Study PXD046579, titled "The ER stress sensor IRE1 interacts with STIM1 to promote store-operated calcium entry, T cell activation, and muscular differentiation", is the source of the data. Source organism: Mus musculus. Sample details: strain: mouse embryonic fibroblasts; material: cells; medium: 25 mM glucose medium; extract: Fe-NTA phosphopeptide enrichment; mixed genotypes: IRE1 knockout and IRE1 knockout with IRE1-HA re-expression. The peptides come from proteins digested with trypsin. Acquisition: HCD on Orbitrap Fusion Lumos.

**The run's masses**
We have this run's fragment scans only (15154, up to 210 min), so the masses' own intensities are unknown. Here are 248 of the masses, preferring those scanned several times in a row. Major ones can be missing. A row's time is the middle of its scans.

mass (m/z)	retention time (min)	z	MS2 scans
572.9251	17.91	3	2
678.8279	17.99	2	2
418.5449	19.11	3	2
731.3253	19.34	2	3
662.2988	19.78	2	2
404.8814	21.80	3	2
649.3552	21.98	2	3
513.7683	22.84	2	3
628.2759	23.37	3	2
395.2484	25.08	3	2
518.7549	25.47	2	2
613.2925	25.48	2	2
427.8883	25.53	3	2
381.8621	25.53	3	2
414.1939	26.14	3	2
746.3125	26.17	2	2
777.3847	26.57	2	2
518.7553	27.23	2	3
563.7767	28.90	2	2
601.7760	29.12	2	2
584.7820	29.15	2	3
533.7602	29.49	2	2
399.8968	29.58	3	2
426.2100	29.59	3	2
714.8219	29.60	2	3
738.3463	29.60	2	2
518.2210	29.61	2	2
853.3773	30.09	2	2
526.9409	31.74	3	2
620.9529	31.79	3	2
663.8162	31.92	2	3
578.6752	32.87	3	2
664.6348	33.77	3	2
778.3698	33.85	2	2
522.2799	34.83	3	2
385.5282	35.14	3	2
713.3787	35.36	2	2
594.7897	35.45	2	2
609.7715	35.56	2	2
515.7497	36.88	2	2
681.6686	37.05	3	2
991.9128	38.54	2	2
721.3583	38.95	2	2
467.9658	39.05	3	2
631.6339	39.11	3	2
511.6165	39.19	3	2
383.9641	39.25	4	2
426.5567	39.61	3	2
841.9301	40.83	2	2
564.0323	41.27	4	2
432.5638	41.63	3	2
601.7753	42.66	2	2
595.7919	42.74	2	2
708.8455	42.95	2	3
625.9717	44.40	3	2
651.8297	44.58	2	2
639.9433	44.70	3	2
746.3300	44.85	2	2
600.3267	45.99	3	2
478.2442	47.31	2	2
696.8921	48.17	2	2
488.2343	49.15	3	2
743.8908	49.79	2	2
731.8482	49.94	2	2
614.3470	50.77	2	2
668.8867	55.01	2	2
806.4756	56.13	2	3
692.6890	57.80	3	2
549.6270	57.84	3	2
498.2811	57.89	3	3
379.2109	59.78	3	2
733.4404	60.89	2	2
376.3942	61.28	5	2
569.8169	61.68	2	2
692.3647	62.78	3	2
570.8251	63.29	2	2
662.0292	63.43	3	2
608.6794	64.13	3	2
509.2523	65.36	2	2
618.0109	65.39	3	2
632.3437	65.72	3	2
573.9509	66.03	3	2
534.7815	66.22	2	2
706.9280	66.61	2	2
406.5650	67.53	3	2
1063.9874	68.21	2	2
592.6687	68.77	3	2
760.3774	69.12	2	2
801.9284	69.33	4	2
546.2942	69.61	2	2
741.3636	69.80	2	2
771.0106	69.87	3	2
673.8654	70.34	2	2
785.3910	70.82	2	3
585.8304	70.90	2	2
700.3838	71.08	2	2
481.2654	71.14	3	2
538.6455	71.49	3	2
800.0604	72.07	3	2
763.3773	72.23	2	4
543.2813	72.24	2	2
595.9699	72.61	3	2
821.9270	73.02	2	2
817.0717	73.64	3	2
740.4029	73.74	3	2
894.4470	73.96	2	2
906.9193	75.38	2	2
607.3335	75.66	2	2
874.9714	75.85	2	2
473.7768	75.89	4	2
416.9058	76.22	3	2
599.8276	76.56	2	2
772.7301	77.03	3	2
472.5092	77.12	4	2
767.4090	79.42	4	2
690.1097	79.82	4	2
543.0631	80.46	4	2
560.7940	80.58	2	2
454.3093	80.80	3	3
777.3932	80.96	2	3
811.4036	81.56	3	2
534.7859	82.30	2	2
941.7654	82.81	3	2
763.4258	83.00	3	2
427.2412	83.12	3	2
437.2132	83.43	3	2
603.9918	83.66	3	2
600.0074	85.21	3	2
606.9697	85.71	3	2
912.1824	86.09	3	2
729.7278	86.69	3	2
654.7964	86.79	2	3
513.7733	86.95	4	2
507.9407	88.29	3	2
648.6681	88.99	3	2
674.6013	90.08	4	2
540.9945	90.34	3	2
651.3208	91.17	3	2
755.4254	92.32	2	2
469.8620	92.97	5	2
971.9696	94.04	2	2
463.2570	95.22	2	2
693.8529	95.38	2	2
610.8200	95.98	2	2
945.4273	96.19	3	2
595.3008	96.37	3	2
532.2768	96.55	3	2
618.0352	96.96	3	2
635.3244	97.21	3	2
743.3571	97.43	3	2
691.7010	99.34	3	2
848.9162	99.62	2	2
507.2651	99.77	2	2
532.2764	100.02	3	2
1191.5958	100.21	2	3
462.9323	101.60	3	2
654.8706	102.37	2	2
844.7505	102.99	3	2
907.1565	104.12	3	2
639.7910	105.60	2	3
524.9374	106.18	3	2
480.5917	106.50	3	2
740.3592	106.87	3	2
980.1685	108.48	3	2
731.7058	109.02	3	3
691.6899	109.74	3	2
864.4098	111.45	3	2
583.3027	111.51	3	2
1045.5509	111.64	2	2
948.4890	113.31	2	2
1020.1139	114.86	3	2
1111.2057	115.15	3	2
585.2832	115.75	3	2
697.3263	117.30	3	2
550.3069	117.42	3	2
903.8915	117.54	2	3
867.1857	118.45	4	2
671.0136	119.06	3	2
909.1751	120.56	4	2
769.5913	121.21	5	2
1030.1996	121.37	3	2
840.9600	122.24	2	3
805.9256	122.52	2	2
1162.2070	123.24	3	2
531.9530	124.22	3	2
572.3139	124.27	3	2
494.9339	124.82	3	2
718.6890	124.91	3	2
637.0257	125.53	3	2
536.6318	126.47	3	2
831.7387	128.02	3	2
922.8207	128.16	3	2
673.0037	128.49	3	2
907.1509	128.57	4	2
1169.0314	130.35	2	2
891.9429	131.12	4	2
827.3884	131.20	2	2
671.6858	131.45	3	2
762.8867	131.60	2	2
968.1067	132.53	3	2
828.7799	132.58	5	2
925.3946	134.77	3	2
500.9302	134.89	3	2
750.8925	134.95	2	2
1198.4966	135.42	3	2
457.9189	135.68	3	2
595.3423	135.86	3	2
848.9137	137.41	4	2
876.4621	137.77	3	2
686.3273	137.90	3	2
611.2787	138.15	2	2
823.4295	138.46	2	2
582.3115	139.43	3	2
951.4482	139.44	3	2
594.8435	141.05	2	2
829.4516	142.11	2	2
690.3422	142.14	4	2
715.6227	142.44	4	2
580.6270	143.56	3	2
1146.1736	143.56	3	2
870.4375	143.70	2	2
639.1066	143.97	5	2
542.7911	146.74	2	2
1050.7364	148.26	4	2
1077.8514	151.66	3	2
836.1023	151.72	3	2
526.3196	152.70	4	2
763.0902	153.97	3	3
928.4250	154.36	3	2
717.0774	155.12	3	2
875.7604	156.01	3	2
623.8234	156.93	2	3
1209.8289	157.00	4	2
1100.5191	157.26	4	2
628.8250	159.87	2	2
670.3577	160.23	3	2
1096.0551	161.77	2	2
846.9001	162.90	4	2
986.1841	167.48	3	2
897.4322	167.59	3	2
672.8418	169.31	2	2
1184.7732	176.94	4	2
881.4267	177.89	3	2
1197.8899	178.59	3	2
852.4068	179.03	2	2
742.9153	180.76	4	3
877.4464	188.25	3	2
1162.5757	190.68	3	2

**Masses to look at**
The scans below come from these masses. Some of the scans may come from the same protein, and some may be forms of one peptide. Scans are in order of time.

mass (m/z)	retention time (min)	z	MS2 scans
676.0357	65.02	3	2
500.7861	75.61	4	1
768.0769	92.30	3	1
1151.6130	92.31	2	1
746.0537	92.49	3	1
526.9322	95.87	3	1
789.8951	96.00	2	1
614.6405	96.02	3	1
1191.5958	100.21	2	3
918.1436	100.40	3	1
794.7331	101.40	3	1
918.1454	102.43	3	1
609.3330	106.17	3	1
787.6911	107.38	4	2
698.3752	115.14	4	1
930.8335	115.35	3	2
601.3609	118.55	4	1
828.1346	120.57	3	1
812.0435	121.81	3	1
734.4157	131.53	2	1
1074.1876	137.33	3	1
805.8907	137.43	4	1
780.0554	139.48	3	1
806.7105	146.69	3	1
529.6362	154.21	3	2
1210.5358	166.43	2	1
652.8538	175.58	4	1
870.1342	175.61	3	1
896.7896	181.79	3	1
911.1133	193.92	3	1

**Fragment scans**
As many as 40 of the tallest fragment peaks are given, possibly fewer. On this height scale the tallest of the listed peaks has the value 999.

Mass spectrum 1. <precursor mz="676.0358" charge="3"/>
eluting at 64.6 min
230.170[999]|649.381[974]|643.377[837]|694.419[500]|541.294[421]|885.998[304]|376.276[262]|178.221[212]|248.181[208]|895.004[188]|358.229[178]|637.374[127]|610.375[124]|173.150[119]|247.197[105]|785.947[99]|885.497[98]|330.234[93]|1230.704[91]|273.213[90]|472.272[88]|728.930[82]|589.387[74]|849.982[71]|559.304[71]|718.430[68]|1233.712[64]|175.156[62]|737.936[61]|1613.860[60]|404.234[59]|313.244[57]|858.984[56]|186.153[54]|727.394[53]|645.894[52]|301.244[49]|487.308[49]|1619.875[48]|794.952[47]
Plausible peptides:
#1 [+229.1629]-QNS[+79.9663]PAGSK[+229.1629]ENVK[+229.1629] (prob. 99%)
Protein: Ataxin-2 (Atxn2, O70305)
Peak assignments: {"376.28": "y1", "589.39": "y3", "718.43": "y4", "610.38": "y7++", "645.89": "y8++", "694.42": "y9++", "358.23": "b1", "472.27": "b2", "637.37": "y8-NH3++", "728.93": "y10-H3PO4++", "785.95": "y11-H3PO4++", "541.29": "b3-H3PO4", "727.39": "b10-H3PO4++", "330.23": "a1", "643.38": "precursor-H3PO4+++", "487.31": "internal K[+229.1629]E", "230.17": "cleaved tag"}

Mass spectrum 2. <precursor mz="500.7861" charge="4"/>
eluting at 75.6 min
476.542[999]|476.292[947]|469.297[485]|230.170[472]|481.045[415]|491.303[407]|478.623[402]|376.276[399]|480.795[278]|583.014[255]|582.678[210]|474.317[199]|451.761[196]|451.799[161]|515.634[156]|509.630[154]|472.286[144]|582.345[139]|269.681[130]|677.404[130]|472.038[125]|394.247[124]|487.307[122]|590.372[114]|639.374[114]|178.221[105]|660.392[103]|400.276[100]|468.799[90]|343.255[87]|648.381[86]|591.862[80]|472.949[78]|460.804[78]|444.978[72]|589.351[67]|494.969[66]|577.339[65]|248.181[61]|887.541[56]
Plausible peptides:
#1 [+229.1629]-LGS[+79.9663]PHRRPLSVDK[+229.1629] (prob. 99%)
Protein: CREB-regulated transcription coactivator 1 (Crtc1, Q68ED7)
Peak assignments: {"376.28": "y1", "491.30": "y2", "590.37": "y3", "677.40": "y4", "887.54": "y6", "478.62": "y10+++", "343.26": "b1", "400.28": "b2", "591.86": "y8-NH3++", "660.39": "y9-NH3++", "469.30": "b3-H3PO4", "476.29": "precursor-H3PO4++++", "230.17": "cleaved tag", "476.54": "precursor-H3PO4++++ iso1"}

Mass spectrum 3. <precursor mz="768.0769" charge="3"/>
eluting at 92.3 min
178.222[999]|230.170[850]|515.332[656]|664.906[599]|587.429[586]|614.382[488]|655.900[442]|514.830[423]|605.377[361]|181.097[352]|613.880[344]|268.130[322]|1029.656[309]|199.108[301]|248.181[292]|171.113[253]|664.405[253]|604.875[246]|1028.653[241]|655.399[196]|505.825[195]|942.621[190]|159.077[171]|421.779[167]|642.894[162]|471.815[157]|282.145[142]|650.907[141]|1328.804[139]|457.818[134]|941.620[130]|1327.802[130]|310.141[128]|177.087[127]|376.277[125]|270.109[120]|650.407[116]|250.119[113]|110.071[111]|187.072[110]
Plausible peptides:
#1 [+229.1629]-K[+229.1629]PASVSPTTPTSPTEGEAS (prob. 90%)
Protein: Cytoplasmic dynein 1 light intermediate chain 1 (Dync1li1, Q8R1Q8)
Peak assignments: {"177.09": "y2", "587.43": "b1", "421.78": "b4++", "941.62": "b5", "1028.65": "b6", "514.83": "b6++", "613.88": "b8++", "1327.80": "b9", "664.41": "b9++", "159.08": "y2-H2O", "505.83": "b6-H2O++", "604.88": "b8-H2O++", "655.40": "b9-H2O++", "230.17": "cleaved tag", "605.38": "b8-H2O++ iso1", "614.38": "b8++ iso1", "1029.66": "b6 iso1", "1328.80": "b9 iso1"}

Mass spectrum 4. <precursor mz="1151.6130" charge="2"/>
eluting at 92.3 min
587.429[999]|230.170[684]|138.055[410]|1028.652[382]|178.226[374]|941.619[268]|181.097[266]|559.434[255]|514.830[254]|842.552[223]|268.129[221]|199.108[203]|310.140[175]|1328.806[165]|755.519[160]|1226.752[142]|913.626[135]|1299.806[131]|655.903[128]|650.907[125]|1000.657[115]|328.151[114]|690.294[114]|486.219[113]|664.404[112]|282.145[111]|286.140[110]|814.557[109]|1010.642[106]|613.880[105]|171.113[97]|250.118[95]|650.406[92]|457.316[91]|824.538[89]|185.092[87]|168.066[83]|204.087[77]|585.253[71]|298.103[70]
Same neutral mass as scan 3, in a different charge state and at about the same time. Shared peaks include scan 3's b1, b5, b6 and b9++.
Plausible peptides:
#1 [+229.1629]-K[+229.1629]PASVSPTTPTSPTEGEAS (prob. 90%)
Protein: Cytoplasmic dynein 1 light intermediate chain 1 (Dync1li1, Q8R1Q8)
Peak assignments: {"690.29": "y7", "587.43": "b1", "755.52": "b3", "842.55": "b4", "941.62": "b5", "1028.65": "b6", "1226.75": "b8", "664.40": "b9++", "824.54": "b4-H2O", "1010.64": "b6-H2O", "559.43": "a1", "814.56": "a4", "913.63": "a5", "1000.66": "a6", "268.13": "internal SPT-H2O", "286.14": "internal SPT", "310.14": "internal PTE-H2O", "328.15": "internal PTE", "585.25": "internal PTEGEA", "230.17": "cleaved tag"}

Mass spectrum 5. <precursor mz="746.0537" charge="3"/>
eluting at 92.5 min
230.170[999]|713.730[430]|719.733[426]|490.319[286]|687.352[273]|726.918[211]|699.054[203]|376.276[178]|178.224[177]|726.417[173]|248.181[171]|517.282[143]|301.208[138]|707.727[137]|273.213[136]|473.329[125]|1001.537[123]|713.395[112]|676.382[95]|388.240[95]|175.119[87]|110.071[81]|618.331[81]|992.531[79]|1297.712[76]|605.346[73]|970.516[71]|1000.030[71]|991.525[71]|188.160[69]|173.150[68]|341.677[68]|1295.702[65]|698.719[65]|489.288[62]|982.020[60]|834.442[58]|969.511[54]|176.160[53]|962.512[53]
Plausible peptides:
#1 [+229.1629]-ASETS[+79.9663]PSFSK[+229.1629]ADNK[+229.1629] (prob. 98%)
Protein: Ataxin-2 (Atxn2, O70305)
Peak assignments: {"376.28": "y1", "490.32": "y2", "605.35": "y3", "676.38": "y4", "726.42": "y9++", "301.21": "b1", "388.24": "b2", "517.28": "b3", "618.33": "b4", "687.35": "b5-H3PO4", "273.21": "a1", "489.29": "a3", "713.40": "precursor-H3PO4+++", "230.17": "cleaved tag", "726.92": "y9++ iso1"}

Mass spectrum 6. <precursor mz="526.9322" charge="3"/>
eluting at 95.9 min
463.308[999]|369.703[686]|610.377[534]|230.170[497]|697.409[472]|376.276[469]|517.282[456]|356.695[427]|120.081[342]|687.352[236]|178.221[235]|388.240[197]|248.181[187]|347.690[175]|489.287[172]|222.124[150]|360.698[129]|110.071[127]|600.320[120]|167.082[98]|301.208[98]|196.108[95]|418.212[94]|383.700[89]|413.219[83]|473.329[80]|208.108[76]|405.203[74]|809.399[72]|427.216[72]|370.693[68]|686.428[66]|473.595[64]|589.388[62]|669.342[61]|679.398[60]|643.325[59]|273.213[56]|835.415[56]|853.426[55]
Against scan 5, the neutral mass is about 657.36 Da lighter. The peaks in common include that scan's b1, b2, b3 and y1.
Plausible peptides:
#1 [+229.1629]-ASETS[+79.9663]PSFSK[+229.1629] (prob. 75%)
#2 [+229.1629]-ASET[+79.9663]SPSFSK[+229.1629] (prob. 20%)
The peaks do not settle the modification site.
Protein: Ataxin-2 (Atxn2, O70305)
Peak assignments for the leading candidate: {"376.28": "y1", "463.31": "y2", "610.38": "y3", "697.41": "y4", "301.21": "b1", "388.24": "b2", "517.28": "b3", "679.40": "y4-H2O", "600.32": "b4-H2O", "687.35": "b5-H3PO4", "273.21": "a1", "489.29": "a3", "120.08": "F immonium", "230.17": "cleaved tag"}

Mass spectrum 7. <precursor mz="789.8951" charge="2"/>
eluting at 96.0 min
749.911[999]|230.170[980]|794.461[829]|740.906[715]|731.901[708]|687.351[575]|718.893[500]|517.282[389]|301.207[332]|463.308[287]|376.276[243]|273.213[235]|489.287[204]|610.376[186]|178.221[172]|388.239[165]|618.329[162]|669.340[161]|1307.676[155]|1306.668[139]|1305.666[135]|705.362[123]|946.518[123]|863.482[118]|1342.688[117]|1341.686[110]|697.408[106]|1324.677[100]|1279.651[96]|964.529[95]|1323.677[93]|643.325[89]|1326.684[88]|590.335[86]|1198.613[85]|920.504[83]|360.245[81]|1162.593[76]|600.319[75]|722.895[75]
Relative to scan 5, the neutral mass is about 657.36 Da lighter. Shared peaks include scan 5's b1, b2, b3, b4 and y1.
Plausible peptides:
#1 [+229.1629]-ASETS[+79.9663]PSFSK[+229.1629] (prob. 98%)
Protein: Ataxin-2 (Atxn2, O70305)
Peak assignments: {"376.28": "y1", "463.31": "y2", "610.38": "y3", "697.41": "y4", "794.46": "y5", "301.21": "b1", "388.24": "b2", "517.28": "b3", "618.33": "b4", "863.48": "y6-H3PO4", "964.53": "y7-H3PO4", "600.32": "b4-H2O", "687.35": "b5-H3PO4", "273.21": "a1", "360.25": "a2", "489.29": "a3", "590.34": "a4", "740.91": "precursor-H3PO4++", "230.17": "cleaved tag"}

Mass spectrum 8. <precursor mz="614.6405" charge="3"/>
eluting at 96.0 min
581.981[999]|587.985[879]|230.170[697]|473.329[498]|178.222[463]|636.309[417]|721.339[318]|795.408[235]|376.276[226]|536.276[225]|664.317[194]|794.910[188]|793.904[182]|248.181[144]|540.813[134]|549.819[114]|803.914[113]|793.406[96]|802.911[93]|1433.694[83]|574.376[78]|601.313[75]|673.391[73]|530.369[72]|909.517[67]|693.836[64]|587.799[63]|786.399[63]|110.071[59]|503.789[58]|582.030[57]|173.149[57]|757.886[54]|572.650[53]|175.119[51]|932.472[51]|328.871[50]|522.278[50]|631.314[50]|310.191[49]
Plausible peptides:
#1 [+229.1629]-MSSEGPPRMS[+79.9663]PK[+229.1629] (prob. 90%)
Protein: Ataxin-2 (Atxn2, O70305)
Peak assignments: {"376.28": "y1", "473.33": "y2", "664.32": "b4", "721.34": "b5", "536.28": "b8++", "673.39": "y4-H3PO4", "540.81": "y8-H3PO4++", "636.31": "b10-H3PO4++", "581.98": "precursor-H3PO4+++", "230.17": "cleaved tag"}

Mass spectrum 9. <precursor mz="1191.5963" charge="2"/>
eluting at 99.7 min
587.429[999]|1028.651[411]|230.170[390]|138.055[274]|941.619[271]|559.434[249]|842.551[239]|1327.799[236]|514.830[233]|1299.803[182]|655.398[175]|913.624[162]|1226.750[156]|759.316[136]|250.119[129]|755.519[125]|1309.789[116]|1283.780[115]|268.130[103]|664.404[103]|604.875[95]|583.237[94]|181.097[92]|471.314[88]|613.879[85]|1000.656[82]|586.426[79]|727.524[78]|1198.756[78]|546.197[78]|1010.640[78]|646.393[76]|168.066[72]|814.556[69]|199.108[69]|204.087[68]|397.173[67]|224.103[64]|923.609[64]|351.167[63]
Compared with scan 4, this peptide measures about 79.97 Da heavier. The peaks in common include scan 4's b1, b3, b4, b5, b6, b8 and b9++.
Plausible peptides:
#1 [+229.1629]-K[+229.1629]PASVSPTTPTS[+79.9663]PTEGEAS (prob. 75%)
#2 [+229.1629]-K[+229.1629]PASVSPTTPTSPT[+79.9663]EGEAS (prob. 5%)
The peaks do not settle the modification site.
Protein: Cytoplasmic dynein 1 light intermediate chain 1 (Dync1li1, Q8R1Q8)
Peak assignments for the leading candidate: {"587.43": "b1", "755.52": "b3", "842.55": "b4", "941.62": "b5", "1028.65": "b6", "1226.75": "b8", "1327.80": "b9", "664.40": "b9++", "759.32": "y8-H3PO4", "923.61": "b5-H2O", "1010.64": "b6-H2O", "1309.79": "b9-H2O", "655.40": "b9-H2O++", "559.43": "a1", "727.52": "a3", "814.56": "a4", "913.62": "a5", "1000.66": "a6", "1198.76": "a8", "1299.80": "a9", "181.10": "internal PT-H2O", "199.11": "internal PT", "230.17": "cleaved tag"}

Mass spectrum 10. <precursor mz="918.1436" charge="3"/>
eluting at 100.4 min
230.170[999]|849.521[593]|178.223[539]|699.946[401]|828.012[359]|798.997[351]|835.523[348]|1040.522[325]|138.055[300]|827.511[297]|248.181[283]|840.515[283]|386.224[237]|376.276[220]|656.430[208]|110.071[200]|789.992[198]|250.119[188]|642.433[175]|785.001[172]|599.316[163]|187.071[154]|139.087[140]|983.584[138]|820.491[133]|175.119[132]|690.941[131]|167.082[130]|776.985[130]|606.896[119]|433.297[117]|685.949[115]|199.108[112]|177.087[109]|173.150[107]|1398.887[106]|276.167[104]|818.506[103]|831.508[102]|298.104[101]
Plausible peptides:
#1 [+229.1629]-ITRK[+229.1629]PASVSPTTPTS[+79.9663]PTEGEAS (prob. 60%)
#2 [+229.1629]-ITRK[+229.1629]PASVSPTT[+79.9663]PTSPTEGEAS (prob. 10%)
#3 [+229.1629]-ITRK[+229.1629]PASVSPTTPT[+79.9663]SPTEGEAS (prob. 10%)
#4 [+229.1629]-ITRK[+229.1629]PASVSPTTPTSPT[+79.9663]EGEAS (prob. 5%)
The peaks do not settle the modification site.
Protein: Cytoplasmic dynein 1 light intermediate chain 1 (Dync1li1, Q8R1Q8)
Peak assignments for the leading candidate: {"177.09": "y2", "606.90": "b7++", "656.43": "b8++", "1398.89": "b9", "699.95": "b9++", "799.00": "b11++", "849.52": "b12++", "690.94": "b9-H2O++", "789.99": "b11-H2O++", "840.52": "b12-H2O++", "230.17": "cleaved tag"}

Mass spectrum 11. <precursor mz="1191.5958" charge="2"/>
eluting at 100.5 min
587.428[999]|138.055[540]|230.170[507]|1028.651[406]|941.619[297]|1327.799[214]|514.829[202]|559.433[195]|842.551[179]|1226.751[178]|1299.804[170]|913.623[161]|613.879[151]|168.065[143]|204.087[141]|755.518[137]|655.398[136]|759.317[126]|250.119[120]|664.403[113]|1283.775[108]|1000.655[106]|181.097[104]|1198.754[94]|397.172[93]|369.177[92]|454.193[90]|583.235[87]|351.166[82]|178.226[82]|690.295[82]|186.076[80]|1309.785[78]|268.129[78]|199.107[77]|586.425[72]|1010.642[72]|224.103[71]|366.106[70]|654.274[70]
Compared with scan 4, this peptide measures about 79.97 Da heavier. Recurring here: that scan's b1, b3, b4, b5, b6, b8, b9++ and y7.
Plausible peptides:
#1 [+229.1629]-K[+229.1629]PASVSPTTPTS[+79.9663]PTEGEAS (prob. 95%)
#2 [+229.1629]-K[+229.1629]PASVSPTTPT[+79.9663]SPTEGEAS (prob. 5%)
The peaks do not settle the modification site.
Protein: Cytoplasmic dynein 1 light intermediate chain 1 (Dync1li1, Q8R1Q8)
Peak assignments for the leading candidate: {"690.30": "y7", "587.43": "b1", "755.52": "b3", "842.55": "b4", "941.62": "b5", "1028.65": "b6", "1226.75": "b8", "1327.80": "b9", "664.40": "b9++", "759.32": "y8-H3PO4", "1010.64": "b6-H2O", "1309.79": "b9-H2O", "655.40": "b9-H2O++", "559.43": "a1", "913.62": "a5", "1000.66": "a6", "1198.75": "a8", "1299.80": "a9", "181.10": "internal PT-H2O", "199.11": "internal PT", "366.11": "internal PTS[+79.9663]", "230.17": "cleaved tag"}

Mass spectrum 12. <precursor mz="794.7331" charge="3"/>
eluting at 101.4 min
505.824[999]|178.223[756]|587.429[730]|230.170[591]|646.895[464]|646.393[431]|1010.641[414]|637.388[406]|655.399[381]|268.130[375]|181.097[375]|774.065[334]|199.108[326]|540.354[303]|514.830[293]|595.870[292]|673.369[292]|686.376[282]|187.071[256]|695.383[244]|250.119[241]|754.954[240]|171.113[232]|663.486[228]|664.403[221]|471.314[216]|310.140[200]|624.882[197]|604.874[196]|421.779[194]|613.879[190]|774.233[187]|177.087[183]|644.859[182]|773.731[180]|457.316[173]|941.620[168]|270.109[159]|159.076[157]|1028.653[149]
Plausible peptides:
#1 [+229.1629]-K[+229.1629]PASVSPTT[+79.9663]PTSPTEGEAS (prob. 35%)
#2 [+229.1629]-K[+229.1629]PASVSPTTPTS[+79.9663]PTEGEAS (prob. 30%)
#3 [+229.1629]-K[+229.1629]PASVS[+79.9663]PTTPTSPTEGEAS (prob. 10%)
#4 [+229.1629]-K[+229.1629]PASVSPT[+79.9663]TPTSPTEGEAS (prob. 5%)
The peaks do not settle the modification site.
Protein: Cytoplasmic dynein 1 light intermediate chain 1 (Dync1li1, Q8R1Q8), if the peptide is right
Peak assignments for the leading candidate: {"177.09": "y2", "587.43": "b1", "421.78": "b4++", "941.62": "b5", "471.31": "b5++", "1028.65": "b6", "514.83": "b6++", "613.88": "b8++", "159.08": "y2-H2O", "1010.64": "b6-H2O", "505.82": "b6-H2O++", "604.87": "b8-H2O++", "655.40": "b9-H3PO4++", "695.38": "b9-H2O++", "230.17": "cleaved tag"}

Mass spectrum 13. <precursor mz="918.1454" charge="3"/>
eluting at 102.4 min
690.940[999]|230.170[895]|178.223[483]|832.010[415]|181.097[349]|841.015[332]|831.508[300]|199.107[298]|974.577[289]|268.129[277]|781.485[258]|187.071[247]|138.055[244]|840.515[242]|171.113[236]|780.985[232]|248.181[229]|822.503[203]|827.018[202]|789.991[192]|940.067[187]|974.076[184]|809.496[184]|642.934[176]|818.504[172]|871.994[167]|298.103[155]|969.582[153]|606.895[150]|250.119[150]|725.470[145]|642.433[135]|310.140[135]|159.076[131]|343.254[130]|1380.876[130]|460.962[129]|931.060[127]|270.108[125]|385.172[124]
Plausible peptides:
#1 [+229.1629]-ITRK[+229.1629]PASVS[+79.9663]PTTPTSPTEGEAS (prob. 60%)
Protein: Cytoplasmic dynein 1 light intermediate chain 1 (Dync1li1, Q8R1Q8), if the peptide is right
Peak assignments: {"343.25": "b1", "606.90": "b7++", "159.08": "y2-H2O", "1380.88": "b9-H3PO4", "690.94": "b9-H3PO4++", "789.99": "b11-H3PO4++", "840.52": "b12-H3PO4++", "230.17": "cleaved tag", "841.02": "b12-H3PO4++ iso1"}

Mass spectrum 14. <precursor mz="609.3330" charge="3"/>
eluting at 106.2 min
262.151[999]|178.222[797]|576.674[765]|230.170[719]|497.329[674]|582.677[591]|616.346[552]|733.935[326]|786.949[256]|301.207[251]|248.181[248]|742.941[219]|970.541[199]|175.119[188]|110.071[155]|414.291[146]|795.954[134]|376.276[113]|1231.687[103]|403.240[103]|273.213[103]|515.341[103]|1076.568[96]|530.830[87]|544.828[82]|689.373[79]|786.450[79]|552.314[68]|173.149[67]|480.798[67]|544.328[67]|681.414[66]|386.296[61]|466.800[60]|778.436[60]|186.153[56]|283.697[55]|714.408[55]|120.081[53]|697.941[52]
Plausible peptides:
#1 [+229.1629]-ALT[+79.9663]PSIEAK[+229.1629]DSR (prob. 99%)
Protein: Ataxin-2 (Atxn2, O70305)
Peak assignments: {"175.12": "y1", "262.15": "y2", "403.24": "y5++", "1231.69": "y9", "616.35": "y9++", "301.21": "b1", "414.29": "b2", "714.41": "y11-H3PO4++", "497.33": "b3-H3PO4", "681.41": "b5-H3PO4", "733.94": "b10-H3PO4++", "273.21": "a1", "386.30": "a2", "576.67": "precursor-H3PO4+++", "544.33": "internal AK[+229.1629]D", "230.17": "cleaved tag"}

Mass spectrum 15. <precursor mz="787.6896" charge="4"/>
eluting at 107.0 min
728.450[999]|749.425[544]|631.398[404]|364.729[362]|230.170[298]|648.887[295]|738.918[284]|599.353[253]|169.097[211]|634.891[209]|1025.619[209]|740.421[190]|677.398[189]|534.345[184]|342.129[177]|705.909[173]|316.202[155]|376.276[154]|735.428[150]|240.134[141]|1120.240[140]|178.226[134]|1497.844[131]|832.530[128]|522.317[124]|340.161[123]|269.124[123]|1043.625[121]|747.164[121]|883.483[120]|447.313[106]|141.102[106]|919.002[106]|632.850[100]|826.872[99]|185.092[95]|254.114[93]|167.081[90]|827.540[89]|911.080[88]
Plausible peptides:
#1 [+229.1629]-K[+229.1629]TGSPGGPGVGGSPGGGAAGASPSLPPSAK[+229.1629] (prob. 99%)
Protein: Cytoplasmic dynein 1 light intermediate chain 1 (Dync1li1, Q8R1Q8)
Peak assignments: {"376.28": "y1", "447.31": "y2", "534.35": "y3", "631.40": "y4", "316.20": "y4++", "728.45": "y5", "364.73": "y5++", "1025.62": "y8", "832.53": "b4", "1043.63": "b7", "522.32": "b7++", "599.35": "b9++", "648.89": "b10++", "677.40": "b11++", "705.91": "b12++", "1497.84": "b13", "749.43": "b13++", "883.48": "b17++", "919.00": "b18++", "740.42": "b13-H2O++", "167.08": "internal SP-H2O", "185.09": "internal SP", "269.12": "internal GGPG", "340.16": "internal PGGGA", "230.17": "cleaved tag"}

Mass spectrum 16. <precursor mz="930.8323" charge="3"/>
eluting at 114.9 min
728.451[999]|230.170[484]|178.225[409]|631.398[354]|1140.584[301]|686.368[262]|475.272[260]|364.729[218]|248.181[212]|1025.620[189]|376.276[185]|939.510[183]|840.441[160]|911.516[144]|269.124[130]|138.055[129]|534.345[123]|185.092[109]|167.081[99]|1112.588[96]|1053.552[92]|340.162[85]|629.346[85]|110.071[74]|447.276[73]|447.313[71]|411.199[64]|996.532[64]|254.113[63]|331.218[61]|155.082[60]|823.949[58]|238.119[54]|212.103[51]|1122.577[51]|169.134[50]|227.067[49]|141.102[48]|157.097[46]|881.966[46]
Against scan 15, this peptide measures about 357.25 Da lighter. The peaks in common include scan 15's y1, y2, y3, y4, y5, y5++ and y8. Moved by the same mass: that scan's b4 to 475.27 (b3 here), b7 to 686.37 (b6 here), b13 to 1140.58 (b12 here).
Plausible peptides:
#1 [+229.1629]-TGSPGGPGVGGSPGGGAAGASPSLPPSAK[+229.1629] (prob. 99%)
Protein: Cytoplasmic dynein 1 light intermediate chain 1 (Dync1li1, Q8R1Q8)
Peak assignments: {"376.28": "y1", "447.31": "y2", "534.35": "y3", "631.40": "y4", "728.45": "y5", "364.73": "y5++", "1025.62": "y8", "331.22": "b1", "475.27": "b3", "629.35": "b5", "686.37": "b6", "840.44": "b8", "939.51": "b9", "996.53": "b10", "1053.55": "b11", "1140.58": "b12", "1122.58": "b12-H2O", "447.28": "a3", "911.52": "a9", "1112.59": "a12", "155.08": "internal PG", "157.10": "internal GV", "167.08": "internal SP-H2O", "185.09": "internal SP", "212.10": "internal PGG", "269.12": "internal GGPG", "340.16": "internal PGGGA", "411.20": "internal PGGGAA", "230.17": "cleaved tag"}

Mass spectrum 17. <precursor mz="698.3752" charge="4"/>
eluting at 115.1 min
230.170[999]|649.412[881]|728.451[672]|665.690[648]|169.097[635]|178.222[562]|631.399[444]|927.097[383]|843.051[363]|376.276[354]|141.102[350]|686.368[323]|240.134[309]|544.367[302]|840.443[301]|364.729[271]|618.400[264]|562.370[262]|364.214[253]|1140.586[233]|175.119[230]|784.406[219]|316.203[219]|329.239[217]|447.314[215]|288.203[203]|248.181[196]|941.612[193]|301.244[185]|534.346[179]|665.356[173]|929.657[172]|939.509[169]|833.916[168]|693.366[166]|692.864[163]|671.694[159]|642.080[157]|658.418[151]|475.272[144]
Same neutral mass as scan 16, at another charge and at about the same time. Shared peaks include scan 16's b9, b12, y1, y2, y3, y4, y5 and y5++.
Plausible peptides:
#1 [+229.1629]-TGSPGGPGVGGSPGGGAAGASPSLPPSAK[+229.1629] (prob. 90%)
Protein: Cytoplasmic dynein 1 light intermediate chain 1 (Dync1li1, Q8R1Q8)
Peak assignments: {"376.28": "y1", "447.31": "y2", "534.35": "y3", "631.40": "y4", "316.20": "y4++", "728.45": "y5", "364.73": "y5++", "475.27": "b3", "686.37": "b6", "840.44": "b8", "939.51": "b9", "1140.59": "b12", "230.17": "cleaved tag"}

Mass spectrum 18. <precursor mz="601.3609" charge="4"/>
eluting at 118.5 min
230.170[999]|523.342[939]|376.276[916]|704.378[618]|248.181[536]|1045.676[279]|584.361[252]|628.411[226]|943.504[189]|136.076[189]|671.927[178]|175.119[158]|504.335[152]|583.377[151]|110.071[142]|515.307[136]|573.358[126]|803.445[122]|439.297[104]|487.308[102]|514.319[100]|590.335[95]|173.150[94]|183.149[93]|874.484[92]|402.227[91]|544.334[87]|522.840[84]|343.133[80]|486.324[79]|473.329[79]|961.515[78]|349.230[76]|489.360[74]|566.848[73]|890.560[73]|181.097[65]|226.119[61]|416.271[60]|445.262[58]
Plausible peptides:
#1 [+229.1629]-SVSSNVASVSPIPAGSK[+229.1629]K[+229.1629] (prob. 99%)
Protein: Cytoplasmic dynein 1 light intermediate chain 1 (Dync1li1, Q8R1Q8)
Peak assignments: {"376.28": "y1", "439.30": "y4++", "1045.68": "y6", "523.34": "y6++", "349.23": "y6+++", "628.41": "y8++", "671.93": "y9++", "416.27": "b2", "590.34": "b4", "704.38": "b5", "803.45": "b6", "874.48": "b7", "961.52": "b8", "943.50": "b8-H2O", "226.12": "internal PAG", "573.36": "internal AGSK[+229.1629]", "230.17": "cleaved tag"}

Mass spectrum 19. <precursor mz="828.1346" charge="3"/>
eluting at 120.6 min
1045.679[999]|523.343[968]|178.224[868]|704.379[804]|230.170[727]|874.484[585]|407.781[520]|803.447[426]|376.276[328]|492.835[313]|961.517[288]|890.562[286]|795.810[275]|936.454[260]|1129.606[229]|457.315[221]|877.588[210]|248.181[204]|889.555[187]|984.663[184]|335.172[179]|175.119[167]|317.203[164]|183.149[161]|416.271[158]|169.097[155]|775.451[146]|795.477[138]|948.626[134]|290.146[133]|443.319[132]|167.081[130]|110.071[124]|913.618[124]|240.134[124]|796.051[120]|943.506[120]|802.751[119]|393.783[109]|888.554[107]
Relative to scan 18, the neutral mass is about 79.97 Da heavier. Recurring here: that scan's b2, b5, b6, b7, b8, y1, y6 and y6++.
Plausible peptides:
#1 [+229.1629]-SVSSNVASVS[+79.9663]PIPAGSK[+229.1629]K[+229.1629] (prob. 98%)
Protein: Cytoplasmic dynein 1 light intermediate chain 1 (Dync1li1, Q8R1Q8)
Peak assignments: {"376.28": "y1", "877.59": "y4", "948.63": "y5", "1045.68": "y6", "523.34": "y6++", "317.20": "b1", "416.27": "b2", "704.38": "b5", "803.45": "b6", "874.48": "b7", "961.52": "b8", "943.51": "b8-H2O", "1129.61": "b10-H3PO4", "775.45": "a6", "795.48": "precursor-H3PO4+++", "169.10": "internal PA", "230.17": "cleaved tag", "795.81": "precursor-H3PO4+++ iso1"}

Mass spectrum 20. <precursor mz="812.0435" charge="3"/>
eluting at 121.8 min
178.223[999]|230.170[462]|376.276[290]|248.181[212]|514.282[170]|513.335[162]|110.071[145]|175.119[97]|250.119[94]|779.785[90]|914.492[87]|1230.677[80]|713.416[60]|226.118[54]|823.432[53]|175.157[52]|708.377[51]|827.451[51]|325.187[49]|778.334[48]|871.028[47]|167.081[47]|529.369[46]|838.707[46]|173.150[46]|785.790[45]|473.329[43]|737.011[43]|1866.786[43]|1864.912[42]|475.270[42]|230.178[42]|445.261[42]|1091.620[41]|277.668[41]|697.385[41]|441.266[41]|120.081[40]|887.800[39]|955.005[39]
Plausible peptides:
#1 [+229.1629]-TNS[+79.9663]PSISPSM[+15.9949]LS[+79.9663]NAEHK[+229.1629] (prob. 35%)
#2 [+229.1629]-TNS[+79.9663]PSIS[+79.9663]PSM[+15.9949]LSNAEHK[+229.1629] (prob. 25%)
#3 [+229.1629]-TNS[+79.9663]PS[+79.9663]ISPSM[+15.9949]LSNAEHK[+229.1629] (prob. 15%)
#4 [+229.1629]-TNS[+79.9663]PSISPS[+79.9663]M[+15.9949]LSNAEHK[+229.1629] (prob. 5%)
The peaks do not settle the modification site.
Protein: Ataxin-2 (Atxn2, O70305)
Peak assignments for the leading candidate: {"376.28": "y1", "513.34": "y2", "713.42": "y4", "827.45": "y5", "445.26": "b2", "514.28": "b3-H3PO4", "778.33": "b5-H2O", "110.07": "H immonium", "230.17": "cleaved tag"}

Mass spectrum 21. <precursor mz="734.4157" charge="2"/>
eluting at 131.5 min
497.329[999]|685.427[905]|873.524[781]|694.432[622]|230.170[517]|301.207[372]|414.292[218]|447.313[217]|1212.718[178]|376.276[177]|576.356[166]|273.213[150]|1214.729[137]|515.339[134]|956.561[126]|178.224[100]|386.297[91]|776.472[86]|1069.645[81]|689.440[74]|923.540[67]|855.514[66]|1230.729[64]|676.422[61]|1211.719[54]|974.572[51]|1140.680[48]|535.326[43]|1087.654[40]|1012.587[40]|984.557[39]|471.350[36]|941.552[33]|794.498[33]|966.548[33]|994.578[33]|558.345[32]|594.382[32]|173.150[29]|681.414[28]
Compared with scan 14, the neutral mass is about 358.16 Da lighter. Recurring here: that scan's b1 and b2. Moved by the same mass: scan 14's y9 to 873.52 (y6 here).
Plausible peptides:
#1 [+229.1629]-ALT[+79.9663]PSIEAK[+229.1629] (prob. 99%)
Protein: Ataxin-2 (Atxn2, O70305)
Peak assignments: {"376.28": "y1", "447.31": "y2", "576.36": "y3", "689.44": "y4", "776.47": "y5", "873.52": "y6", "301.21": "b1", "414.29": "b2", "558.35": "y3-H2O", "855.51": "y6-H2O", "956.56": "y7-H3PO4", "1069.65": "y8-H3PO4", "535.33": "y8-H3PO4++", "497.33": "b3-H3PO4", "594.38": "b4-H3PO4", "681.41": "b5-H3PO4", "794.50": "b6-H3PO4", "923.54": "b7-H3PO4", "994.58": "b8-H3PO4", "273.21": "a1", "386.30": "a2", "685.43": "precursor-H3PO4++", "230.17": "cleaved tag"}

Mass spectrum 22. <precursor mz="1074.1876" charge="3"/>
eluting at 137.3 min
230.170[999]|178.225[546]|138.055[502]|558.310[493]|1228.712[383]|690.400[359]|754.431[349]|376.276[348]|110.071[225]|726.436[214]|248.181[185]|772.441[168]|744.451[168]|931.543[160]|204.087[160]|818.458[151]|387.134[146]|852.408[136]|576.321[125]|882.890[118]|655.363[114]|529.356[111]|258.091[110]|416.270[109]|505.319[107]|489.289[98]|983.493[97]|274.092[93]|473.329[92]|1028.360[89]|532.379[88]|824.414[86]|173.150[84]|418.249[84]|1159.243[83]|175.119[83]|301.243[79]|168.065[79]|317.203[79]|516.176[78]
Plausible peptides:
#1 [+229.1629]-STAS[+79.9663]PVPC[+57.0215]EEQC[+57.0215]HSLPTVLQGQEK[+229.1629] (prob. 75%)
#2 [+229.1629]-STASPVPC[+57.0215]EEQC[+57.0215]HS[+79.9663]LPTVLQGQEK[+229.1629] (prob. 25%)
The peaks do not settle the modification site.
Protein: Junction-mediating and -regulatory protein (Jmy, Q9QXM1)
Peak assignments for the leading candidate: {"376.28": "y1", "505.32": "y2", "690.40": "y4", "818.46": "y5", "931.54": "y6", "1228.71": "y9", "317.20": "b1", "418.25": "b2", "489.29": "b3", "852.41": "b6", "983.49": "y15-NH3++", "558.31": "b4-H3PO4", "655.36": "b5-H3PO4", "754.43": "b6-H3PO4", "824.41": "a6", "258.09": "internal PC[+57.0215]", "387.13": "internal PC[+57.0215]E", "516.18": "internal PC[+57.0215]EE", "110.07": "H immonium", "230.17": "cleaved tag"}

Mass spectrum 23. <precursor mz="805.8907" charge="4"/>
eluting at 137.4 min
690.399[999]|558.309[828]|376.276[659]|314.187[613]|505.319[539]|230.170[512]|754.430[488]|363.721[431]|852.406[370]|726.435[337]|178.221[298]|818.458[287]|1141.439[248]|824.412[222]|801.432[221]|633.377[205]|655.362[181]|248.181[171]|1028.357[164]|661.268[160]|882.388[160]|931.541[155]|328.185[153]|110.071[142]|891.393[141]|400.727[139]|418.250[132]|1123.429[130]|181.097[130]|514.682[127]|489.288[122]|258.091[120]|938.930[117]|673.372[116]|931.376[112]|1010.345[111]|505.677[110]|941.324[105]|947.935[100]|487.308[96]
Plausible peptides:
#1 [+229.1629]-STAS[+79.9663]PVPC[+57.0215]EEQC[+57.0215]HSLPTVLQGQEK[+229.1629] (prob. 99%)
Protein: Junction-mediating and -regulatory protein (Jmy, Q9QXM1)
Peak assignments: {"376.28": "y1", "505.32": "y2", "633.38": "y3", "690.40": "y4", "818.46": "y5", "931.54": "y6", "418.25": "b2", "489.29": "b3", "852.41": "b6", "487.31": "y2-H2O", "673.37": "y4-NH3", "801.43": "y5-NH3", "400.73": "y5-H2O++", "558.31": "b4-H3PO4", "655.36": "b5-H3PO4", "754.43": "b6-H3PO4", "891.39": "b14-H3PO4++", "931.38": "b14-H2O++", "947.94": "b15-H3PO4++", "824.41": "a6", "258.09": "internal PC[+57.0215]", "110.07": "H immonium", "230.17": "cleaved tag"}

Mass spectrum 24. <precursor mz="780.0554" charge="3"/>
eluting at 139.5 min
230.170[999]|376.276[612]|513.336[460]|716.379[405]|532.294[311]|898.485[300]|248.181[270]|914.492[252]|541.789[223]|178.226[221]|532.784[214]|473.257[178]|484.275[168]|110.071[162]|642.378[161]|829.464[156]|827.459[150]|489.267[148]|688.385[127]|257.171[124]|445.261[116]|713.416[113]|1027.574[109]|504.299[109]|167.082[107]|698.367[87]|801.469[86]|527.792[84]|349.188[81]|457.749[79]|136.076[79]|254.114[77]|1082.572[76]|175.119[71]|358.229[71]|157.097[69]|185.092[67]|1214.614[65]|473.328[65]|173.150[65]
Plausible peptides:
#1 [+229.1629]-TNSPSIS[+79.9663]PSMLSNAEHK[+229.1629] (prob. 80%)
#2 [+229.1629]-TNSPSISPS[+79.9663]MLSNAEHK[+229.1629] (prob. 20%)
The peaks do not settle the modification site.
Protein: Ataxin-2 (Atxn2, O70305)
Peak assignments for the leading candidate: {"376.28": "y1", "513.34": "y2", "257.17": "y2++", "642.38": "y3", "713.42": "y4", "827.46": "y5", "914.49": "y6", "457.75": "y6++", "1027.57": "y7", "445.26": "b2", "532.29": "b3", "716.38": "b5", "829.46": "b6", "698.37": "b5-H2O", "898.49": "b7-H3PO4", "1082.57": "b9-H3PO4", "504.30": "a3", "688.39": "a5", "801.47": "a6", "157.10": "internal SP-CO", "167.08": "internal SP-H2O", "185.09": "internal SP", "110.07": "H immonium", "230.17": "cleaved tag"}

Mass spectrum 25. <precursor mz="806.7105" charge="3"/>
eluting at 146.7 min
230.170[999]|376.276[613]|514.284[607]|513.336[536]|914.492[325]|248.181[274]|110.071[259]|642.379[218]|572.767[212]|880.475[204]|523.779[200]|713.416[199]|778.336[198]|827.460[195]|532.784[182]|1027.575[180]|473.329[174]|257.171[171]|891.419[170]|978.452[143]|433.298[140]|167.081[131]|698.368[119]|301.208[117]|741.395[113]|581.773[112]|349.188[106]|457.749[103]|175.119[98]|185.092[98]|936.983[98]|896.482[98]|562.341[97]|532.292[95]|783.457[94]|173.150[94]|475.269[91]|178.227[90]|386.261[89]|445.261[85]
Plausible peptides:
#1 [+229.1629]-TNS[+79.9663]PSIS[+79.9663]PSMLSNAEHK[+229.1629] (prob. 45%)
#2 [+229.1629]-TNSPS[+79.9663]IS[+79.9663]PSMLSNAEHK[+229.1629] (prob. 40%)
#3 [+229.1629]-TNS[+79.9663]PS[+79.9663]ISPSMLSNAEHK[+229.1629] (prob. 5%)
The peaks do not settle the modification site.
Protein: Ataxin-2 (Atxn2, O70305)
Peak assignments for the leading candidate: {"376.28": "y1", "513.34": "y2", "257.17": "y2++", "642.38": "y3", "713.42": "y4", "827.46": "y5", "914.49": "y6", "457.75": "y6++", "1027.58": "y7", "445.26": "b2", "896.48": "y6-H2O", "698.37": "b5-H3PO4", "778.34": "b5-H2O", "891.42": "b6-H2O", "978.45": "b7-H3PO4", "167.08": "internal PS-H2O", "185.09": "internal PS", "110.07": "H immonium", "230.17": "cleaved tag"}

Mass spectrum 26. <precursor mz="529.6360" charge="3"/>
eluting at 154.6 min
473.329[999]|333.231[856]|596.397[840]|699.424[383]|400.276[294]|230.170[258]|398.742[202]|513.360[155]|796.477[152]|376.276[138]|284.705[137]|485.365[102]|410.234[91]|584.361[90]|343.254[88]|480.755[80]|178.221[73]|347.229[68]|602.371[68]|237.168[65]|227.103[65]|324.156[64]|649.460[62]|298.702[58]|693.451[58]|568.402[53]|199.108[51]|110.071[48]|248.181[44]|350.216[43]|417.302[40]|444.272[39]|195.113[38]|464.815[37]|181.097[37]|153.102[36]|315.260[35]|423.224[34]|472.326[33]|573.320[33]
Plausible peptides:
#1 [+229.1629]-LGLT[+79.9663]PPPEPK[+229.1629] (prob. 99%)
Protein: U4/U6 small nuclear ribonucleoprotein Prp3 (Prpf3, Q922U1)
Peak assignments: {"376.28": "y1", "473.33": "y2", "237.17": "y2++", "602.37": "y3", "699.42": "y4", "350.22": "y4++", "796.48": "y5", "398.74": "y5++", "343.25": "b1", "400.28": "b2", "513.36": "b3", "584.36": "y3-H2O", "596.40": "b4-H3PO4", "693.45": "b5-H3PO4", "315.26": "a1", "485.37": "a3", "195.11": "internal PP", "199.11": "internal PE-CO", "227.10": "internal PE", "324.16": "internal PPE", "230.17": "cleaved tag"}

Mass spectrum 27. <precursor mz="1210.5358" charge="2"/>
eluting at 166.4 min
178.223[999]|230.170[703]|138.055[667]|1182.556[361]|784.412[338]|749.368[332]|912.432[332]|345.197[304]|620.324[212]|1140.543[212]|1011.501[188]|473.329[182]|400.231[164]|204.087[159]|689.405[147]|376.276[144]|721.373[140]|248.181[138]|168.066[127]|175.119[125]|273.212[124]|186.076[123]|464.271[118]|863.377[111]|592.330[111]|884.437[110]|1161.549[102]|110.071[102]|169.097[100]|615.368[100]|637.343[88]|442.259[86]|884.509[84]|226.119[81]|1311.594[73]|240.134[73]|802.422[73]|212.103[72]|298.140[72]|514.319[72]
Plausible peptides:
#1 [+229.1629]-DFQEYVEPGEDFPAS[+79.9663]PQR (prob. 99%)
Protein: Cytoplasmic dynein 1 light intermediate chain 1 (Dync1li1, Q8R1Q8)
Peak assignments: {"175.12": "y1", "400.23": "y3", "345.20": "b1", "620.32": "b3", "749.37": "b4", "912.43": "b5", "1011.50": "b6", "1140.54": "b7", "637.34": "y6-H3PO4", "784.41": "y7-H3PO4", "1182.56": "y11-H3PO4", "1311.59": "y12-H3PO4", "464.27": "a2", "592.33": "a3", "721.37": "a4", "884.44": "a5", "1161.55": "precursor-H3PO4++", "230.17": "cleaved tag"}

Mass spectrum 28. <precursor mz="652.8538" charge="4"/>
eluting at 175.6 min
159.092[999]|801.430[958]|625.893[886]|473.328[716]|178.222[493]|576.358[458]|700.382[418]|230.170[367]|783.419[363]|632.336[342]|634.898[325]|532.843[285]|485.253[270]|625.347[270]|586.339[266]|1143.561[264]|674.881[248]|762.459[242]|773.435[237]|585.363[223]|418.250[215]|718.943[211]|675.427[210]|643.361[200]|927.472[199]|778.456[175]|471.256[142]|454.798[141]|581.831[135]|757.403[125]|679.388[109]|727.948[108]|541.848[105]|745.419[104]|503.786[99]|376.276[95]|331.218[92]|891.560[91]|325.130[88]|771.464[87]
Plausible peptides:
#1 [+229.1629]-TSPAGGTWSSVVSGVPRLS[+79.9663]PK[+229.1629] (prob. 99%)
Protein: Ataxin-2 (Atxn2, O70305)
Peak assignments: {"376.28": "y1", "473.33": "y2", "503.79": "y6++", "581.83": "y8++", "625.35": "y9++", "674.88": "y10++", "331.22": "b1", "418.25": "b2", "586.34": "b4", "643.36": "b5", "700.38": "b6", "801.43": "b7", "454.80": "y6-H3PO4++", "532.84": "y8-H3PO4++", "576.36": "y9-H3PO4++", "625.89": "y10-H3PO4++", "675.43": "y11-H3PO4++", "718.94": "y12-H3PO4++", "762.46": "y13-H3PO4++", "783.42": "b7-H2O", "1143.56": "b10-H2O", "773.44": "a7", "159.09": "W immonium", "230.17": "cleaved tag"}

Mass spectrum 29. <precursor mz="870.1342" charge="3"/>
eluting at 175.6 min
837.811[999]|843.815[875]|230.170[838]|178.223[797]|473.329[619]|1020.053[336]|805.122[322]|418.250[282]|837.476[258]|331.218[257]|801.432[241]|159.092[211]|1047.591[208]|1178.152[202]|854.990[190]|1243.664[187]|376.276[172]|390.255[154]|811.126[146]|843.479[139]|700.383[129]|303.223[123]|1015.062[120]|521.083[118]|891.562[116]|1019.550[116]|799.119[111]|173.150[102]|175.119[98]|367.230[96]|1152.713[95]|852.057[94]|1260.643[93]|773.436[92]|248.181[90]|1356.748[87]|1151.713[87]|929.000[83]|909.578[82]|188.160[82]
Plausible peptides:
#1 [+229.1629]-TSPAGGTWSSVVS[+79.9663]GVPRLSPK[+229.1629] (prob. 45%)
#2 [+229.1629]-TSPAGGTWSSVVSGVPRLS[+79.9663]PK[+229.1629] (prob. 40%)
The peaks do not settle the modification site.
Protein: Ataxin-2 (Atxn2, O70305)
Peak assignments for the leading candidate: {"376.28": "y1", "473.33": "y2", "331.22": "b1", "418.25": "b2", "700.38": "b6", "801.43": "b7", "1260.64": "b11", "909.58": "y6-NH3", "1151.71": "y9-H3PO4", "1019.55": "b19-H3PO4++", "303.22": "a1", "390.26": "a2", "773.44": "a7", "837.48": "precursor-H3PO4+++", "159.09": "W immonium", "230.17": "cleaved tag", "1152.71": "y9-H3PO4 iso1"}

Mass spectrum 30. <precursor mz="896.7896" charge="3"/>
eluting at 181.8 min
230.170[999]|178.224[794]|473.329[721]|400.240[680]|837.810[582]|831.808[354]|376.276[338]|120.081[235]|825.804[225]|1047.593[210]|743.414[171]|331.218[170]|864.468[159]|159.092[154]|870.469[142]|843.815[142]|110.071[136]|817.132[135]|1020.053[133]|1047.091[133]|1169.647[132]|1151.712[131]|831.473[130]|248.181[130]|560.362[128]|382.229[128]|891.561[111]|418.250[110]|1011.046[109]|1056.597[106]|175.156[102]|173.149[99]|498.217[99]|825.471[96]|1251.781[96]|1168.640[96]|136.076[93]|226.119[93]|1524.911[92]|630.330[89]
Relative to scan 28, this peptide measures about 79.96 Da heavier. Shared peaks include that scan's b1, y1 and y2. Shifted by that mass: that scan's b2 to 498.22.
Plausible peptides:
#1 [+229.1629]-TS[+79.9663]PAGGTWSSVVS[+79.9663]GVPRLSPK[+229.1629] (prob. 50%)
#2 [+229.1629]-TS[+79.9663]PAGGTWSSVVSGVPRLS[+79.9663]PK[+229.1629] (prob. 15%)
#3 [+229.1629]-TS[+79.9663]PAGGT[+79.9663]WSSVVSGVPRLSPK[+229.1629] (prob. 5%)
#4 [+229.1629]-TS[+79.9663]PAGGTWS[+79.9663]SVVSGVPRLSPK[+229.1629] (prob. 5%)
The peaks do not settle the modification site.
Protein: Ataxin-2 (Atxn2, O70305), if the peptide is right
Peak assignments for the leading candidate: {"376.28": "y1", "473.33": "y2", "560.36": "y3", "331.22": "b1", "498.22": "b2", "1151.71": "y9-H3PO4", "1047.09": "y19-H3PO4++", "400.24": "b2-H3PO4", "226.12": "internal PAG", "159.09": "W immonium", "230.17": "cleaved tag", "1047.59": "y19-H3PO4++ iso1"}

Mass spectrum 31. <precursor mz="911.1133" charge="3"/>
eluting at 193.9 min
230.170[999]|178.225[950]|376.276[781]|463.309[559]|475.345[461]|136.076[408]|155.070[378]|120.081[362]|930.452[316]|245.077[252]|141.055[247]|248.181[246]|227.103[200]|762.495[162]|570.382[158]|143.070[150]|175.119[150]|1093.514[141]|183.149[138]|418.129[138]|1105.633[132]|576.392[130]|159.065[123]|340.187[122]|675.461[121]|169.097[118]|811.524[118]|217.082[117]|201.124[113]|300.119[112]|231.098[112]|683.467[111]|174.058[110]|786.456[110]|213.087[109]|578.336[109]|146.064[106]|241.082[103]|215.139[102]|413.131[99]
Plausible peptides:
#1 [+42.0106]-MEDFQASEETAFVVDEVSSIVK[+229.1629] (prob. 90%)
Protein: Dynein light chain Tctex-type 1 (Dynlt1, P51807)
Peak assignments: {"376.28": "y1", "475.35": "y2", "675.46": "y4", "762.50": "y5", "1105.63": "y8", "174.06": "b1", "418.13": "b3", "146.06": "a1", "120.08": "F immonium", "230.17": "cleaved tag"}

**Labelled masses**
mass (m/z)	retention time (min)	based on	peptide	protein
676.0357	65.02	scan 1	[+229.1629]-QNS[+79.9663]PAGSK[+229.1629]ENVK[+229.1629]	Atxn2
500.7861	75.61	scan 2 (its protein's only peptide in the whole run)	[+229.1629]-LGS[+79.9663]PHRRPLSVDK[+229.1629]	Crtc1 (rests on one peptide)
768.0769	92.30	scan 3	[+229.1629]-K[+229.1629]PASVSPTTPTSPTEGEAS	Dync1li1
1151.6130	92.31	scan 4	[+229.1629]-K[+229.1629]PASVSPTTPTSPTEGEAS	Dync1li1
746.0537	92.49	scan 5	[+229.1629]-ASETS[+79.9663]PSFSK[+229.1629]ADNK[+229.1629]	Atxn2
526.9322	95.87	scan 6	[+229.1629]-ASETS[+79.9663]PSFSK[+229.1629] (site uncertain)	Atxn2
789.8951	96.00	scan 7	[+229.1629]-ASETS[+79.9663]PSFSK[+229.1629]	Atxn2
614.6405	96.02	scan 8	[+229.1629]-MSSEGPPRMS[+79.9663]PK[+229.1629]	Atxn2
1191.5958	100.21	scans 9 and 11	[+229.1629]-K[+229.1629]PASVSPTTPTS[+79.9663]PTEGEAS (site uncertain)	Dync1li1
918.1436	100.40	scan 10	[+229.1629]-ITRK[+229.1629]PASVSPTTPTS[+79.9663]PTEGEAS (site uncertain)	Dync1li1
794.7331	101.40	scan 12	[+229.1629]-K[+229.1629]PASVSPTT[+79.9663]PTSPTEGEAS (only a guess)	Dync1li1, if the peptide is right
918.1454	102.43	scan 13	[+229.1629]-ITRK[+229.1629]PASVS[+79.9663]PTTPTSPTEGEAS (uncertain)	Dync1li1, if the peptide is right
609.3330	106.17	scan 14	[+229.1629]-ALT[+79.9663]PSIEAK[+229.1629]DSR	Atxn2
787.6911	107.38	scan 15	[+229.1629]-K[+229.1629]TGSPGGPGVGGSPGGGAAGASPSLPPSAK[+229.1629]	Dync1li1
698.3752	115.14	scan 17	[+229.1629]-TGSPGGPGVGGSPGGGAAGASPSLPPSAK[+229.1629]	Dync1li1
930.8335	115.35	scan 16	[+229.1629]-TGSPGGPGVGGSPGGGAAGASPSLPPSAK[+229.1629]	Dync1li1
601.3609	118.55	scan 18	[+229.1629]-SVSSNVASVSPIPAGSK[+229.1629]K[+229.1629]	Dync1li1
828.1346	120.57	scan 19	[+229.1629]-SVSSNVASVS[+79.9663]PIPAGSK[+229.1629]K[+229.1629]	Dync1li1
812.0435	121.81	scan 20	[+229.1629]-TNS[+79.9663]PSISPSM[+15.9949]LS[+79.9663]NAEHK[+229.1629] (site uncertain)	Atxn2
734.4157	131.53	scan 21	[+229.1629]-ALT[+79.9663]PSIEAK[+229.1629]	Atxn2
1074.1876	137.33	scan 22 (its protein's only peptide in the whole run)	[+229.1629]-STAS[+79.9663]PVPC[+57.0215]EEQC[+57.0215]HSLPTVLQGQEK[+229.1629] (site uncertain)	Jmy (rests on one peptide)
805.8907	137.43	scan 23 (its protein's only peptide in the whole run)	[+229.1629]-STAS[+79.9663]PVPC[+57.0215]EEQC[+57.0215]HSLPTVLQGQEK[+229.1629]	Jmy (rests on one peptide)
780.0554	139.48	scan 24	[+229.1629]-TNSPSIS[+79.9663]PSMLSNAEHK[+229.1629] (site uncertain)	Atxn2
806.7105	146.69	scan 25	[+229.1629]-TNS[+79.9663]PSIS[+79.9663]PSMLSNAEHK[+229.1629] (site uncertain)	Atxn2
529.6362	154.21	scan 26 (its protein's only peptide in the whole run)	[+229.1629]-LGLT[+79.9663]PPPEPK[+229.1629]	Prpf3 (rests on one peptide)
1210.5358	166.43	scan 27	[+229.1629]-DFQEYVEPGEDFPAS[+79.9663]PQR	Dync1li1
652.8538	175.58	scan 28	[+229.1629]-TSPAGGTWSSVVSGVPRLS[+79.9663]PK[+229.1629]	Atxn2
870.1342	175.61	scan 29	[+229.1629]-TSPAGGTWSSVVS[+79.9663]GVPRLSPK[+229.1629] (site uncertain)	Atxn2
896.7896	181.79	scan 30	[+229.1629]-TS[+79.9663]PAGGTWSSVVS[+79.9663]GVPRLSPK[+229.1629] (uncertain)	Atxn2, if the peptide is right
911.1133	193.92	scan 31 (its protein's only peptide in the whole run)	[+42.0106]-MEDFQASEETAFVVDEVSSIVK[+229.1629]	Dynlt1 (rests on one peptide)

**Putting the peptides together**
- Scans 1, 5, 6, 7, 8, 14, 20, 21, 24, 25, 28 and 29: 8 peptides of Ataxin-2 (Atxn2, O70305). These scans cover residues 584-595, 635-655, 708-719, 725-750 and 830-846 of its 1285 residues. Scan 30 may belong here too.
- Scans 3, 4, 9, 10, 11, 15, 16, 17, 18, 19 and 27: 6 peptides of Cytoplasmic dynein 1 light intermediate chain 1 (Dync1li1, Q8R1Q8). These scans cover residues 193-210, 412-429, 455-484 and 502-523 of its 523 residues. Scans 12 and 13 may belong here too.